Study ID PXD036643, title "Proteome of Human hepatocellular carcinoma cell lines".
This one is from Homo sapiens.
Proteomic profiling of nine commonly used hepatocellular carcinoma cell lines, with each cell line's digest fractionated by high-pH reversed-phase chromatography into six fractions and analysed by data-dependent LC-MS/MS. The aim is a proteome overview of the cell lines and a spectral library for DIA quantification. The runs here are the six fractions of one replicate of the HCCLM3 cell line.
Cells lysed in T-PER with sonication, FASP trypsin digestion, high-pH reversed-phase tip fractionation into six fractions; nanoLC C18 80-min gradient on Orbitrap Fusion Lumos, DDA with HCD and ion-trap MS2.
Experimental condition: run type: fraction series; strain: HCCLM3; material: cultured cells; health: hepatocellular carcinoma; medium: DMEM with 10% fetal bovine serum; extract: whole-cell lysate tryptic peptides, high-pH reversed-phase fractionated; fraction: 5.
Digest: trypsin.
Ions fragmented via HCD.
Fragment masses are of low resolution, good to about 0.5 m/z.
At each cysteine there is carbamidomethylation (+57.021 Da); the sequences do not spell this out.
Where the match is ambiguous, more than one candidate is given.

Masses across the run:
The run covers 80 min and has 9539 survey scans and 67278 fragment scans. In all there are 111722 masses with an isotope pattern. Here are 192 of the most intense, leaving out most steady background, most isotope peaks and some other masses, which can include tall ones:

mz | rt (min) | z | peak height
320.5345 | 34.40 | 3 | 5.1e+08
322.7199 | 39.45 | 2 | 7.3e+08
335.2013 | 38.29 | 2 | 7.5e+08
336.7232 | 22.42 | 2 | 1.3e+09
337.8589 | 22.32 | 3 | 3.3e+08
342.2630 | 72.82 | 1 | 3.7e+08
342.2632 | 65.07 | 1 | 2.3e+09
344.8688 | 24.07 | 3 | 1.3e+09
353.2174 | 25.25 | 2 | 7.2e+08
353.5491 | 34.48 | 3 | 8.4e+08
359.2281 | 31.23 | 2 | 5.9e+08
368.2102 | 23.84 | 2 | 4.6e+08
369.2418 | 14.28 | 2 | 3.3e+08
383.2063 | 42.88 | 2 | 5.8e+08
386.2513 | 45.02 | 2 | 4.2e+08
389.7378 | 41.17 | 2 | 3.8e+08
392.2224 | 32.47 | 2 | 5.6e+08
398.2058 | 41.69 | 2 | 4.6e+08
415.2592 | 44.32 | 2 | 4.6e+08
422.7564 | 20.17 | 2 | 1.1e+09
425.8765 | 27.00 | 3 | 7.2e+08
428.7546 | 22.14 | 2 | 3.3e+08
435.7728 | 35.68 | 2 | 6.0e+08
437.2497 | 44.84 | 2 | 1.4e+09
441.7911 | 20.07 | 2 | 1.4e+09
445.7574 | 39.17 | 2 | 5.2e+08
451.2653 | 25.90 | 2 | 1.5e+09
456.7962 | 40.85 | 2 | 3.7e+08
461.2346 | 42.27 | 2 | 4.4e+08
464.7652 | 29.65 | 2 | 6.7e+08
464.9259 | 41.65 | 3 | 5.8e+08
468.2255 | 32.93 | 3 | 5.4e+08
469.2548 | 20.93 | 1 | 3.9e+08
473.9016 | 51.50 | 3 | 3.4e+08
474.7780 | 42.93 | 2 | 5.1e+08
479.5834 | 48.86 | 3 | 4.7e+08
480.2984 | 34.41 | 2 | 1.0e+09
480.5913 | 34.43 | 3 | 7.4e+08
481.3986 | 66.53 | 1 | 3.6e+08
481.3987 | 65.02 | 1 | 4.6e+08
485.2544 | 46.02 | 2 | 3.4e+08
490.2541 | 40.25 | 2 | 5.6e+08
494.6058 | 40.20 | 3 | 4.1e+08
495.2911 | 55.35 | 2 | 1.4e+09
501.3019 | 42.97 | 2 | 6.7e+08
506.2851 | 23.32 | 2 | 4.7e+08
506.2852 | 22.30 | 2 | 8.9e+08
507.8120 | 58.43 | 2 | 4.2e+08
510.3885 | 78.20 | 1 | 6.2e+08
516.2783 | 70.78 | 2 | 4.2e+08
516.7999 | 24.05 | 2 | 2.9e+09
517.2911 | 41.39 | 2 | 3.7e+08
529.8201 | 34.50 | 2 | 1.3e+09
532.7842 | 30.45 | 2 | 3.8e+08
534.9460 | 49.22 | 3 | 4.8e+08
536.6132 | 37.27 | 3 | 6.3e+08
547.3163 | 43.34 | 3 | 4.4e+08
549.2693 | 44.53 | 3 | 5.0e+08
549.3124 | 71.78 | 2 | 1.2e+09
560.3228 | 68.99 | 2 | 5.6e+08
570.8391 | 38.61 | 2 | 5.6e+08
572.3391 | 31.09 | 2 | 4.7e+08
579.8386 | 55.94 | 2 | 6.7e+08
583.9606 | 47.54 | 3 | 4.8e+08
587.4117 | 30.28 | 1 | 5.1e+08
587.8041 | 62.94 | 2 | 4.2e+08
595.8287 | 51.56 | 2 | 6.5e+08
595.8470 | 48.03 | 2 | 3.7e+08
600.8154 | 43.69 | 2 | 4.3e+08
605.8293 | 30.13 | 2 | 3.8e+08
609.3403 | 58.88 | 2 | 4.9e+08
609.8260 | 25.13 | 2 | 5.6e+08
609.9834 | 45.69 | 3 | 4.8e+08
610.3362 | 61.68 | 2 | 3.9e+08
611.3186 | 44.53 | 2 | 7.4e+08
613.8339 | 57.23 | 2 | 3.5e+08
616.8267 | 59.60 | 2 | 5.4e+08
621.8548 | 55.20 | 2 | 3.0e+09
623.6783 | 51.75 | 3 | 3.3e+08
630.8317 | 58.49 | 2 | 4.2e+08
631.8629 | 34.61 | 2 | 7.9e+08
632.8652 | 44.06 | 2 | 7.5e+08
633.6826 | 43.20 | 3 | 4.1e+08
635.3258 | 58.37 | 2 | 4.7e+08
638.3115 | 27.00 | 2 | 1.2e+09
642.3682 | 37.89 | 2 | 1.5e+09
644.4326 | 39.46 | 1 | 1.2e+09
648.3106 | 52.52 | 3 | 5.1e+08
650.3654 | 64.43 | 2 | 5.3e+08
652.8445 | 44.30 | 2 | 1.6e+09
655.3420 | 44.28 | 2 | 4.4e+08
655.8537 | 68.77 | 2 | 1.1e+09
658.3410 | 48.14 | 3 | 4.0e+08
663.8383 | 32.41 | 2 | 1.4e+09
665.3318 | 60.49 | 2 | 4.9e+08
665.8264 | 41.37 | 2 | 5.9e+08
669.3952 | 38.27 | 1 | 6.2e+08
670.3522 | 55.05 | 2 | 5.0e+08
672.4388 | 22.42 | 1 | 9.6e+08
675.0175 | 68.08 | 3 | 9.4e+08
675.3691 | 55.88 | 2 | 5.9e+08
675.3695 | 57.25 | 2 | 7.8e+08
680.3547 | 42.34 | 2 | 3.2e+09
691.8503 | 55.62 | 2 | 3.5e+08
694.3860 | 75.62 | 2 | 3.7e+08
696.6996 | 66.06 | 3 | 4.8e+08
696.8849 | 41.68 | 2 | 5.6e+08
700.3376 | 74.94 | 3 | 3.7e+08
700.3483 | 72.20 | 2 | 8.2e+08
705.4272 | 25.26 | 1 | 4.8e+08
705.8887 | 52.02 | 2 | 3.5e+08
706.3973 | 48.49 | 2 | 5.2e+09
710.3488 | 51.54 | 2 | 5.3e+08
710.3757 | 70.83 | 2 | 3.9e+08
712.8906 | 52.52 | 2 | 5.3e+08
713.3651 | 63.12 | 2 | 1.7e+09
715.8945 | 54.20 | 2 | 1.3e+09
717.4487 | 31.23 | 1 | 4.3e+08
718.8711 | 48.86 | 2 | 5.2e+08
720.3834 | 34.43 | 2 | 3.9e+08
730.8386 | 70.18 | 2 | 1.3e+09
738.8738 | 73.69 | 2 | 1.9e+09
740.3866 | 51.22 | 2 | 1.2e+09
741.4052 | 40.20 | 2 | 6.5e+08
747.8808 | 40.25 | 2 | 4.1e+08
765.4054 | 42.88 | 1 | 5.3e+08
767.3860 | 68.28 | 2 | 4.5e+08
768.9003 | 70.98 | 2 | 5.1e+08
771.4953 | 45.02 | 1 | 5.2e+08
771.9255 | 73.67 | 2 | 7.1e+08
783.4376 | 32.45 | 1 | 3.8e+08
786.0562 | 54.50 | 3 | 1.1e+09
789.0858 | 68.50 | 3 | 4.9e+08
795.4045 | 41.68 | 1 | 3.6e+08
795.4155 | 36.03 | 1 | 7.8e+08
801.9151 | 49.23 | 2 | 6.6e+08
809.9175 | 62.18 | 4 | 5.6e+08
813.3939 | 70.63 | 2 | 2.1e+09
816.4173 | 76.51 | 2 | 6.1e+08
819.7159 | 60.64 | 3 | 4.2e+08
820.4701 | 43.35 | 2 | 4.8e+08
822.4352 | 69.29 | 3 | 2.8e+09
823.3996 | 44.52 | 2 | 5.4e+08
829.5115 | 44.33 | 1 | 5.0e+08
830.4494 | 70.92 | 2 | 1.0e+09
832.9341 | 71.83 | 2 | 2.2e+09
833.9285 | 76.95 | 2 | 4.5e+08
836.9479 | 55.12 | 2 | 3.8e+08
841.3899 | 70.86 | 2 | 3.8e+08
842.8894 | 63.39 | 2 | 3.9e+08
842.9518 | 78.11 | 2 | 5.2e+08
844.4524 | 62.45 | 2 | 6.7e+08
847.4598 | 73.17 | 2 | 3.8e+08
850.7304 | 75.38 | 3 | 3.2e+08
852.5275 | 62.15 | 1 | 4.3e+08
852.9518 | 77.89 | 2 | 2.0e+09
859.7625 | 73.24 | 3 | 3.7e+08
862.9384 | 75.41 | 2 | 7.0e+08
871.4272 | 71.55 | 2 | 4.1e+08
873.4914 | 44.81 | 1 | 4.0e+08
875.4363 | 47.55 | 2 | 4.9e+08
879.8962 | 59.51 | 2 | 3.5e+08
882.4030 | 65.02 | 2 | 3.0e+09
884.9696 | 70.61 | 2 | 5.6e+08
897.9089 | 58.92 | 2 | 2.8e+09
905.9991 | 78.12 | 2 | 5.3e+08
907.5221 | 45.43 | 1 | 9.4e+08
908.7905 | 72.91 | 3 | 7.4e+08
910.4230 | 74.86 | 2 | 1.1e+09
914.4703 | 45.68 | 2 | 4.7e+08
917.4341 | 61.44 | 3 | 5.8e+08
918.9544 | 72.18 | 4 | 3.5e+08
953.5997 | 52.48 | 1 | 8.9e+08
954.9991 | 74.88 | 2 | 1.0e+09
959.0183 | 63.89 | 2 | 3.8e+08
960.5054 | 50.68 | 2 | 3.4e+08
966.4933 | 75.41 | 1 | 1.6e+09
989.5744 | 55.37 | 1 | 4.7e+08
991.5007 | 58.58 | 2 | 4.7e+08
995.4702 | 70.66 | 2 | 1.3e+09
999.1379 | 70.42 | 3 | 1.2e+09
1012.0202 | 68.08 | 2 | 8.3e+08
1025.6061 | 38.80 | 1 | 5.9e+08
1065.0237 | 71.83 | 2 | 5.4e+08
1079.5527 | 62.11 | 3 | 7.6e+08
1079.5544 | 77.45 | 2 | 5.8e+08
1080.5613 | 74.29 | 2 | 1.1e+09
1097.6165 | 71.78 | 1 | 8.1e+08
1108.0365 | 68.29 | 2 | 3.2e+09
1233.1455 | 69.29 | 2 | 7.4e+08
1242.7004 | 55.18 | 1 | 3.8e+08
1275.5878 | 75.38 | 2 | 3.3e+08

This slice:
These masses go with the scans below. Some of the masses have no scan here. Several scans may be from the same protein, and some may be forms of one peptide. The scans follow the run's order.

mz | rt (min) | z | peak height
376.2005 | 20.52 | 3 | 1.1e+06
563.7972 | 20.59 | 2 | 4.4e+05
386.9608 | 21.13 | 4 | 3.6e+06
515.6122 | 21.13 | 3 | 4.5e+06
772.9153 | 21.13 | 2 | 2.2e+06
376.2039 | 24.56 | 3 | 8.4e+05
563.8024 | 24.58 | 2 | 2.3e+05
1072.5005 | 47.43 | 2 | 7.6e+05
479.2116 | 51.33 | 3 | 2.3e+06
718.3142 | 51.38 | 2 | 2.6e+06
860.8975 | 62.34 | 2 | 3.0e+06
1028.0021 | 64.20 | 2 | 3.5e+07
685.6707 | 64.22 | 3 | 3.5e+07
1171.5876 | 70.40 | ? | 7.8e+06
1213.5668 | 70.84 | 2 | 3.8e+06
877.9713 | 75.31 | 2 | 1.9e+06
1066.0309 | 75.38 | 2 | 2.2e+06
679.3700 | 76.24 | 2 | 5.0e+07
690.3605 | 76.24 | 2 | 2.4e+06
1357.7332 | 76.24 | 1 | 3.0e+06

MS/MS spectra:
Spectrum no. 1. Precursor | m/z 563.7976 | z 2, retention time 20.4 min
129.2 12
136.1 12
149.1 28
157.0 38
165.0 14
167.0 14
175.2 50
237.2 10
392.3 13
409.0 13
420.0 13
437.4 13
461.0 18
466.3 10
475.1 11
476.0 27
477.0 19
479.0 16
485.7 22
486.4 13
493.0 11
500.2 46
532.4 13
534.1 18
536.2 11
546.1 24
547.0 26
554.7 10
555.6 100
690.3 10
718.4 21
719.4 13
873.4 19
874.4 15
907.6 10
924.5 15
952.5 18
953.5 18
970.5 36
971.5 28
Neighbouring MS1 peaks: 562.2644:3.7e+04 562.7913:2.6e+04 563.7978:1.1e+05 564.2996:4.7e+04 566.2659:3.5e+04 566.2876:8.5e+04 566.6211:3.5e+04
Peptide: RPPGFYPHR
Confidence in the match: 0.99
Peak assignments:
mz,ion
175.2,y1
409.0,y3
873.4,y7
437.4,y7^2+
970.5,y8
485.7,y8^2+
718.4,b6
952.5,b8
157.0,y1-18
237.2,b2-17
129.2,a1
554.7,prec-18^2+
136.1,Y immonium
971.5,y8 isotope

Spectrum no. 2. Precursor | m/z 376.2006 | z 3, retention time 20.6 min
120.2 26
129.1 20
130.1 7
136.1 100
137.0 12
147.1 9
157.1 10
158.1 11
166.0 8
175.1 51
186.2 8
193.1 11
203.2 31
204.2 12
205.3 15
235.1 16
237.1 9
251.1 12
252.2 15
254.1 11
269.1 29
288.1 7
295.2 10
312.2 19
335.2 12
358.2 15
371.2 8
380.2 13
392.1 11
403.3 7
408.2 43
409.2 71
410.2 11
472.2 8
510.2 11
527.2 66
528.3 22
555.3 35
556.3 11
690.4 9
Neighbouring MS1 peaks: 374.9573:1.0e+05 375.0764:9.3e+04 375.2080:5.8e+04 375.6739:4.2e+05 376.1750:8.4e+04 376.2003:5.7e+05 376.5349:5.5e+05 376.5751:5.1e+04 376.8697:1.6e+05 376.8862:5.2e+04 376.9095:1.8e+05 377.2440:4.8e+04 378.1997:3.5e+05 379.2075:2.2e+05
Peptide: RPPGFYPHR
Confidence in the match: 0.99
Peak assignments:
mz,ion
175.1,y1
312.2,y2
409.2,y3
254.1,b2
555.3,b5
157.1,y1-18
158.1,y1-17
295.2,y2-17
129.1,a1
408.2,b4 or b7^2+
120.2,F immonium
136.1,Y immonium
410.2,y3 isotope
556.3,b5 isotope

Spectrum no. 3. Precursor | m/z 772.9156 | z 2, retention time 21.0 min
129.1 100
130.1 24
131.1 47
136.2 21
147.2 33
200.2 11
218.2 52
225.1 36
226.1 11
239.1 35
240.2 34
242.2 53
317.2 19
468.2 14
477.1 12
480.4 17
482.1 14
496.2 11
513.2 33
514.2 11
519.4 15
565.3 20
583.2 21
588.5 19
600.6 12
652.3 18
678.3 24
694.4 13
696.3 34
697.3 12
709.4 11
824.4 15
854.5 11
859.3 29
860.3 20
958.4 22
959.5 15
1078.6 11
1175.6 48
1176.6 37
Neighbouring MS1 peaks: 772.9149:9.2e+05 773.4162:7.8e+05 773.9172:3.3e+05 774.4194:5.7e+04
Peptide: LQKPSHCTIYVAK
Confidence in the match: 0.99
Peak assignments:
mz,ion
147.2,y1
218.2,y2
317.2,y3
480.4,y4
694.4,y6
854.5,y7
1078.6,y9
1175.6,y10
588.5,y10^2+
652.3,y11^2+
242.2,b2
129.1,y1-18
200.2,y2-18
225.1,b2-17
136.2,Y immonium
1176.6,y10 isotope

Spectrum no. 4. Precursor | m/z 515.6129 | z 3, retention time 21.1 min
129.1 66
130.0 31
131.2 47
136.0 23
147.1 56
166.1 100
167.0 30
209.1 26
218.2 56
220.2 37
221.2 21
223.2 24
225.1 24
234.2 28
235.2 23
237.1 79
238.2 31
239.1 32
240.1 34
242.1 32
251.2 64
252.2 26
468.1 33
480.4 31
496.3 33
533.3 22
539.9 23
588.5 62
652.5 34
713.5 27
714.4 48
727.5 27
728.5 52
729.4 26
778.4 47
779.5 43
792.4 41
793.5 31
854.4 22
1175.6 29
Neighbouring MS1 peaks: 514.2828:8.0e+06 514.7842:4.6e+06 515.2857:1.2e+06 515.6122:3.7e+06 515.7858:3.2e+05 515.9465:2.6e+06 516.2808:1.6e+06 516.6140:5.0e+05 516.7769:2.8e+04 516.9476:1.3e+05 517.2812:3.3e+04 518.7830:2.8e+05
The same neutral mass as scan 3, in a different charge state and at about the same time. The peaks in common include that scan's b2, y1, y2, y4, y7, y10, y10^2+ and y11^2+.
Peptide: LQKPSHCTIYVAK
Confidence in the match: 0.99
Peak assignments:
mz,ion
147.1,y1
218.2,y2
480.4,y4
854.4,y7
496.3,y8^2+
539.9,y9^2+
1175.6,y10
588.5,y10^2+
652.5,y11^2+
242.1,b2
234.2,b4^2+
533.3,b9^2+
129.1,y1-18
136.0,Y immonium

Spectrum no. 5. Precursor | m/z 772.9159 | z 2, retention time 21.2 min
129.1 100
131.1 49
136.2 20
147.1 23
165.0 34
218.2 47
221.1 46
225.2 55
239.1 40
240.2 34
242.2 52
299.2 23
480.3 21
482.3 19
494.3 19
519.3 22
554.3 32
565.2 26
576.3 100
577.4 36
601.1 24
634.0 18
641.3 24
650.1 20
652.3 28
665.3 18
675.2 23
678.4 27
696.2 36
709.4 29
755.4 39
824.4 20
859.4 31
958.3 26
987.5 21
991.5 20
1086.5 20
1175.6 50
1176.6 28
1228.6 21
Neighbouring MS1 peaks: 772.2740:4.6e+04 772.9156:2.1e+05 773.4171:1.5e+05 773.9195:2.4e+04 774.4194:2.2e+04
Same neutral mass as scan 4, at another charge and at about the same time. Shared peaks include that scan's b2, y1, y2, y4, y10 and y11^2+.
Peptide: LQKPSHCTIYVAK
Confidence in the match: 0.99
Peak assignments:
mz,ion
147.1,y1
218.2,y2
480.3,y4
991.5,y8
1175.6,y10
652.3,y11^2+
242.2,b2
554.3,b5
1228.6,b10
129.1,y1-18
299.2,y3-18
225.2,b2-17
136.2,Y immonium
1176.6,y10 isotope

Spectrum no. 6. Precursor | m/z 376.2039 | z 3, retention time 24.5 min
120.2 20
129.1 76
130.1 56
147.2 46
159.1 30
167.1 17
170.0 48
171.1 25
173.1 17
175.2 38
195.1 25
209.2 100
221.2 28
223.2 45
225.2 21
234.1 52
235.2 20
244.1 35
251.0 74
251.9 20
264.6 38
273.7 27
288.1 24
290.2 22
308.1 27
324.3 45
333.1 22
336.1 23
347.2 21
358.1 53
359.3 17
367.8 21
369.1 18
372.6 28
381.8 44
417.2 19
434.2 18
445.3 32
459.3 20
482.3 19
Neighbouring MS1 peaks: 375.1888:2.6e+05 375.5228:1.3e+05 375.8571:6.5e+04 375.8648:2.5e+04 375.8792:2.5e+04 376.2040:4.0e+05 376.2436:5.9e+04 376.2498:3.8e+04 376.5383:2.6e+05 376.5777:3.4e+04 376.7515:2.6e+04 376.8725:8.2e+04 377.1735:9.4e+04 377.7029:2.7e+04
Peptide: HLGHTFSLSK
Confidence in the match: 0.99
Peak assignments:
mz,ion
147.2,y1
234.1,y2
434.2,y4
251.0,b2
308.1,b3
445.3,b4
273.7,b5^2+
129.1,y1-18
290.2,b3-18
223.2,a2 or b4^2+
347.2,y3 or b6^2+
417.2,y4-17 or a4
120.2,F immonium

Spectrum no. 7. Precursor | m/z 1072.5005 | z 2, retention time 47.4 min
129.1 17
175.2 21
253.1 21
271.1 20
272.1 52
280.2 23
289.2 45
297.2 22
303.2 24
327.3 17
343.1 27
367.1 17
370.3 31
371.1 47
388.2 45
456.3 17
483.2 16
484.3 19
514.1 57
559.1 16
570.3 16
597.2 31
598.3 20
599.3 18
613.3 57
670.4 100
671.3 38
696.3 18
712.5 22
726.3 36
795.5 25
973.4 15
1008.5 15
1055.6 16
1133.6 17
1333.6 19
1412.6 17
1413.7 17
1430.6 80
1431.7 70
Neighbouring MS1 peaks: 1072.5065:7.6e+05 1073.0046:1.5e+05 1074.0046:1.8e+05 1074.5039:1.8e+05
Peptide: QCVINVPSLCGMDHTEKR
Confidence in the match: 0.99
Peak assignments:
mz,ion
175.2,y1
303.2,y2
670.4,y5
973.4,y8
1133.6,y9
1333.6,y11
1430.6,y12
1008.5,y17^2+
289.2,b2
388.2,b3
1412.6,y12-18
271.1,b2-18
272.1,b2-17
370.3,b3-18
371.1,b3-17
483.2,b4-18
484.3,b4-17
597.2,b5-18
696.3,b6-18
671.3,y5 isotope
1413.7,y12-18 isotope
1431.7,y12 isotope

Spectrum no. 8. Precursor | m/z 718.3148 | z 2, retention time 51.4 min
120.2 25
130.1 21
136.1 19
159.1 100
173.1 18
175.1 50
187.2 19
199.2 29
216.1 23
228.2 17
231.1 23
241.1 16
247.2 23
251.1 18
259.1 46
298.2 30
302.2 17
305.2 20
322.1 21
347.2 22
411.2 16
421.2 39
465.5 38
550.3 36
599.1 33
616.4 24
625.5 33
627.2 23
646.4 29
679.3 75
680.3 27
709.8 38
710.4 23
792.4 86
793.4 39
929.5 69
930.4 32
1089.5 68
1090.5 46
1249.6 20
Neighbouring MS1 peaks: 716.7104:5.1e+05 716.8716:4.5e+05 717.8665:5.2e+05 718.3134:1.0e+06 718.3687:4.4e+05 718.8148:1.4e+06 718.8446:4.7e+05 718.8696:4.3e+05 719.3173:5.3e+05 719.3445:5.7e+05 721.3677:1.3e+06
Peptide: WCCHLEEVFR
Confidence in the match: 0.99
Peak assignments:
mz,ion
175.1,y1
322.1,y2
421.2,y3
550.3,y4
679.3,y5
792.4,y6
929.5,y7
465.5,y7^2+
1089.5,y8
1249.6,y9
625.5,y9^2+
347.2,b2
305.2,y2-17
616.4,y9-18^2+
627.2,b4-17
709.8,prec-18^2+
120.2,F immonium
680.3,y5 isotope
793.4,y6 isotope
930.4,y7 isotope
1090.5,y8 isotope

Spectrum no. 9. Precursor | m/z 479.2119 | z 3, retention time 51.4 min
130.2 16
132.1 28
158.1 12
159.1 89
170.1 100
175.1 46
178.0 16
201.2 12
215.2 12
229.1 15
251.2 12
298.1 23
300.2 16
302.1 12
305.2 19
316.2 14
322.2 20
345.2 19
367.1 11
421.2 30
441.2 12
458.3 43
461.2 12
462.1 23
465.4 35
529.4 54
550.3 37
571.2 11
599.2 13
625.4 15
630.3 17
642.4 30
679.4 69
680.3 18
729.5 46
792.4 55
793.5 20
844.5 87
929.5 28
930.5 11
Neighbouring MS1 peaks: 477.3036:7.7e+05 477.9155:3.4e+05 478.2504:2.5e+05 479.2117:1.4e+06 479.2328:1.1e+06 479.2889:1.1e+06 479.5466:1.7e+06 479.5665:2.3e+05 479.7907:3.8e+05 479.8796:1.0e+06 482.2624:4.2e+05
The same neutral mass as scan 8, in a different charge state and at about the same time. The peaks in common include scan 8's y2, y3, y4, y5, y6, y7, y7^2+ and y9^2+.
Peptide: WCCHLEEVFR
Confidence in the match: 0.99
Peak assignments:
mz,ion
175.1,y1
322.2,y2
421.2,y3
550.3,y4
679.4,y5
792.4,y6
929.5,y7
465.4,y7^2+
625.4,y9^2+
158.1,y1-17
305.2,y2-17
159.1,W immonium
680.3,y5 isotope
793.5,y6 isotope
930.5,y7 isotope

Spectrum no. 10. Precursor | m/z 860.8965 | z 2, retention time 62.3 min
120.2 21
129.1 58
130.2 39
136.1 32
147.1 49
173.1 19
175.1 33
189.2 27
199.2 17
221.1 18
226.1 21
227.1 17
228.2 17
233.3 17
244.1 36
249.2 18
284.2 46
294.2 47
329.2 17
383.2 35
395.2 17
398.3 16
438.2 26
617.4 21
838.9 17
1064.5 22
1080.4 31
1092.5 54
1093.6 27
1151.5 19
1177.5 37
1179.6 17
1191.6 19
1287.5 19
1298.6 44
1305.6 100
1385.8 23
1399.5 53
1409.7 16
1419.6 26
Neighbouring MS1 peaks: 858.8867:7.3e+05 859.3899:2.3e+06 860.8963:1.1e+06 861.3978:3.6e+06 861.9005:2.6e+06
Peptide: STLNPQWNESFTFK and a sodium ion in place of a proton (+21.982 Da), position not fixed by the fragments
Confidence in the match: 0.90
Peak assignments:
mz,ion
147.1,y1
294.2,y2
395.2,y3
1080.4,y8
1305.6,y10
1419.6,y11
189.2,b2
1092.5,b9
1179.6,b10
129.1,y1-18
1191.6,y9-17
1287.5,y10-18
284.2,b3-18
398.3,b4-18
1409.7,b12-18
1064.5,a9
1151.5,a10
120.2,F immonium
1093.6,b9 isotope

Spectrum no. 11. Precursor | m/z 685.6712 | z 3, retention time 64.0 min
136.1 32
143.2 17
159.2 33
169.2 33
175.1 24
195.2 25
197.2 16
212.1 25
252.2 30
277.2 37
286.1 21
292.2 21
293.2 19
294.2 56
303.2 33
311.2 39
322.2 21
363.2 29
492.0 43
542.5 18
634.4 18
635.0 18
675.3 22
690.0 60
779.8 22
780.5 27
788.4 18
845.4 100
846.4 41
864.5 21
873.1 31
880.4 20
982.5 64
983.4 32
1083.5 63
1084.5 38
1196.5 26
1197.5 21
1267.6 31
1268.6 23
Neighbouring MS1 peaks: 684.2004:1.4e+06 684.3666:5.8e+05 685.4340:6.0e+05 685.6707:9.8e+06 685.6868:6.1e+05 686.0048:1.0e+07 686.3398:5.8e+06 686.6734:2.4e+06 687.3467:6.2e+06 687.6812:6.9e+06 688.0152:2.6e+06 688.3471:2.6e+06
Peptide: NPVWYQALTHGLNEEQR
Confidence in the match: 0.99
Peak assignments:
mz,ion
175.1,y1
303.2,y2
675.3,y5
845.4,y7
982.5,y8
492.0,y8^2+
1083.5,y9
542.5,y9^2+
1196.5,y10
779.8,y13^2+
873.1,y14^2+
212.1,b2
311.2,b3
286.1,y2-17
195.2,b2-17
294.2,b3-17
634.4,y11^2+ or b11^2+
788.4,y6 or b6
1267.6,y11 or b11
136.1,Y immonium
159.2,W immonium
846.4,y7 isotope
983.4,y8 isotope
1084.5,y9 isotope
1197.5,y10 isotope

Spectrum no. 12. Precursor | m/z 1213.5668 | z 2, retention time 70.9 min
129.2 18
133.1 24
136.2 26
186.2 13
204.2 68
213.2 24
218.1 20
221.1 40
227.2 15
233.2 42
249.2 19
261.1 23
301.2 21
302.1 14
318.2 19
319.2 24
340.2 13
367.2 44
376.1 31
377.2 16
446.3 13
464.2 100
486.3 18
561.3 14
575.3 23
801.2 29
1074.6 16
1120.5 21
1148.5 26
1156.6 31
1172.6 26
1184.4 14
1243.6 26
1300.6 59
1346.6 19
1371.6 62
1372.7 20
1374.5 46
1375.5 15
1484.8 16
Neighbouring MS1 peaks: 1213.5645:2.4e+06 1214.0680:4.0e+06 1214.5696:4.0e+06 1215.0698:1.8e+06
Peptide: TFCGTPDYIAPEIIAYQPYGK + a sodium ion in place of a proton (+21.982 Da) (site open)
Confidence in the match: 0.40
Other contenders: another sequence or form (prob. 0.60)
Peak assignments:
mz,ion
204.2,y2
367.2,y3
464.2,y4
1300.6,y11
1371.6,y12
1484.8,y13
249.2,b2
1374.5,b12
129.2,y1-18
186.2,y2-18
446.3,y4-18
575.3,y5-17
221.1,a2
1346.6,a12
136.2,Y immonium
1372.7,y12 isotope
1375.5,b12 isotope

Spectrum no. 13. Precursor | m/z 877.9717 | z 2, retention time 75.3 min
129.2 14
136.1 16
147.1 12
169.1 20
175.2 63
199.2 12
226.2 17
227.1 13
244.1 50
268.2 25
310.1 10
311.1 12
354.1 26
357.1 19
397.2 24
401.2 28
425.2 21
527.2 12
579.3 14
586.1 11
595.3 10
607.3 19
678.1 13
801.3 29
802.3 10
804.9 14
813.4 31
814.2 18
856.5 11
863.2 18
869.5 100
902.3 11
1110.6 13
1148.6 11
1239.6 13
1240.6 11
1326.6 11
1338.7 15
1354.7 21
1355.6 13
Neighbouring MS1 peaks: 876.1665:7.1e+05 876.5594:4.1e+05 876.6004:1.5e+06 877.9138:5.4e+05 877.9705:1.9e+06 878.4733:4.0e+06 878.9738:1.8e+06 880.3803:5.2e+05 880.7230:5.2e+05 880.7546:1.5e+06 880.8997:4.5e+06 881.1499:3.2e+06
Peptide: ENIVEAIIHSPELIR with a sodium ion in place of a proton (+21.982 Da); the site is not settled
Confidence in the match: 0.90
Peak assignments:
mz,ion
175.2,y1
401.2,y3
1148.6,y10
813.4,y14^2+
244.1,b2
357.1,b3
607.3,b5
1354.7,b12
678.1,b12^2+
226.2,b2-18
1110.6,b10-18
579.3,a5
1326.6,a12
1355.6,b12 isotope

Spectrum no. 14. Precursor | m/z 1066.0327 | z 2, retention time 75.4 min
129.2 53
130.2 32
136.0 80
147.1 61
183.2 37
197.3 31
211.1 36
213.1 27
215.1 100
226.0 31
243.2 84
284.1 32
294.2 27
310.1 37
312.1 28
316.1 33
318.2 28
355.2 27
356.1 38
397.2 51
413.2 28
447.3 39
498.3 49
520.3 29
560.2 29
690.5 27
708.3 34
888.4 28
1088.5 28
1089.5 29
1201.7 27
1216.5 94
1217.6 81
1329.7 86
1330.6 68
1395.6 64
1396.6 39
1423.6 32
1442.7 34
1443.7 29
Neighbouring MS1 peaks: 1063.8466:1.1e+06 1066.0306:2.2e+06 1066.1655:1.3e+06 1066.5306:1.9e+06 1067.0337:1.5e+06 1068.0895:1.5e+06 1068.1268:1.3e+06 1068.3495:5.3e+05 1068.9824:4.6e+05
Peptide: not identified

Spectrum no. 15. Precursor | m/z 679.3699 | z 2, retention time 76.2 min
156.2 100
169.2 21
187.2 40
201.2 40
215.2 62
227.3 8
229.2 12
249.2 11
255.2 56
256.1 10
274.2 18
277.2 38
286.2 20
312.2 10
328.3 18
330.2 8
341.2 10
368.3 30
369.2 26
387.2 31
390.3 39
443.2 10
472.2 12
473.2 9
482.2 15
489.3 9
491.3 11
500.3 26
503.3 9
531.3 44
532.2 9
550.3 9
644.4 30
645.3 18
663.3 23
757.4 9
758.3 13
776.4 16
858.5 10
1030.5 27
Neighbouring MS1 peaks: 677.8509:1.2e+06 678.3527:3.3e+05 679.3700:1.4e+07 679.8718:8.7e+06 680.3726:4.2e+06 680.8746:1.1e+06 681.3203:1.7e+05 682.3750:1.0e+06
Peptide: VDIGDTIIYLVH
Confidence in the match: 0.99
Peak assignments:
mz,ion
156.2,y1
255.2,y2
368.3,y3
531.3,y4
644.4,y5
757.4,y6
858.5,y7
1030.5,y9
215.2,b2
328.3,b3
500.3,b5
482.2,b5-18
187.2,a2
472.2,a5
532.2,y4 isotope

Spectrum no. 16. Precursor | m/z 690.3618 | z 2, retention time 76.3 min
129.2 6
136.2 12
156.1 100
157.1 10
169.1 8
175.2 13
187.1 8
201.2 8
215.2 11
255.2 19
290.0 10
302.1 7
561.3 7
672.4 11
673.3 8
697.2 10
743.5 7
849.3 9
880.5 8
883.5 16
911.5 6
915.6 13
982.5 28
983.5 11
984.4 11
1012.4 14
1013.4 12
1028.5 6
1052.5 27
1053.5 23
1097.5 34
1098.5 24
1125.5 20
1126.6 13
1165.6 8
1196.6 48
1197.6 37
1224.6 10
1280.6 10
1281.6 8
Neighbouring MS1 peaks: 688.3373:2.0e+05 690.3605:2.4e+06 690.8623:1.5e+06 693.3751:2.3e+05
Against scan 15, the neutral mass is about 21.98 Da heavier. Recurring here: that scan's b2, y1 and y2. Moved by the same mass: that scan's y9 to 1052.5.
Peptide: VDIGDTIIYLVH with a sodium ion in place of a proton (+21.982 Da) (unlocalised)
Confidence in the match: 0.90
Peak assignments:
mz,ion
156.1,y1
255.2,y2
1052.5,y9
1165.6,y10
1280.6,y11
215.2,b2
849.3,b8
1012.4,b9
1125.5,b10
1224.6,b11
187.1,a2
1097.5,a10
1196.6,a11
136.2,Y immonium
1053.5,y9 isotope
1126.6,b10 isotope
1281.6,y11 isotope

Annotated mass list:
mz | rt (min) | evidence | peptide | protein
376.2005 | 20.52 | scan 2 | RPPGFYPHR | ANKZF1
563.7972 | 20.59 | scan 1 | RPPGFYPHR | ANKZF1
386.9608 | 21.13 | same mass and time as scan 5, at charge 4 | LQKPSHCTIYVAK | LARS1
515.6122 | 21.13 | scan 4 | LQKPSHCTIYVAK | LARS1
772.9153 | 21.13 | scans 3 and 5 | LQKPSHCTIYVAK | LARS1
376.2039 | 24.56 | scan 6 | HLGHTFSLSK | LARS1
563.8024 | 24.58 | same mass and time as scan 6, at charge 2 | HLGHTFSLSK | LARS1
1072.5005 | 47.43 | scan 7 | QCVINVPSLCGMDHTEKR | PRKCA
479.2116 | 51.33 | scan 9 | WCCHLEEVFR | CASP4
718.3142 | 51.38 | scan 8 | WCCHLEEVFR | CASP4
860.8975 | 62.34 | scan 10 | STLNPQWNESFTFK + a sodium ion in place of a proton (+21.982 Da) (site open) | PRKCA
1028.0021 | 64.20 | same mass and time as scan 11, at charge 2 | NPVWYQALTHGLNEEQR | IPO7
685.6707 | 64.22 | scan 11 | NPVWYQALTHGLNEEQR | IPO7
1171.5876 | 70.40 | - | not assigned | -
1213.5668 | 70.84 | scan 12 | TFCGTPDYIAPEIIAYQPYGK, carrying a sodium ion in place of a proton (+21.982 Da) at an undetermined site (only a guess) | PRKCA (or a close relative), if the peptide is right
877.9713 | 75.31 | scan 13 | ENIVEAIIHSPELIR plus a sodium ion in place of a proton (+21.982 Da), site not determined | IPO7
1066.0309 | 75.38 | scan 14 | not assigned | -
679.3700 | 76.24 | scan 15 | VDIGDTIIYLVH | LARS1
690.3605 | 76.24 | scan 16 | VDIGDTIIYLVH plus a sodium ion in place of a proton (+21.982 Da), site not determined | LARS1
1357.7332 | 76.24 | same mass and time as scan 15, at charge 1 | VDIGDTIIYLVH | LARS1

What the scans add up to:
- Scans 3, 4, 5, 6, 15 and 16: 3 peptides of Leucine--tRNA ligase, cytoplasmic (LARS1, Q9P2J5). These scans cover residues 60-69, 930-942 and 1165-1176 of its 1176 residues.
- Scans 7 and 10: 2 peptides of Protein kinase C alpha type (PRKCA, P17252). These scans cover residues 142-159 and 217-230 of its 672 residues. Scan 12 may belong here too.
- Scans 11 and 13: 2 peptides of Importin-7 (IPO7, O95373). These scans cover residues 93-107 and 973-989 of its 1038 residues.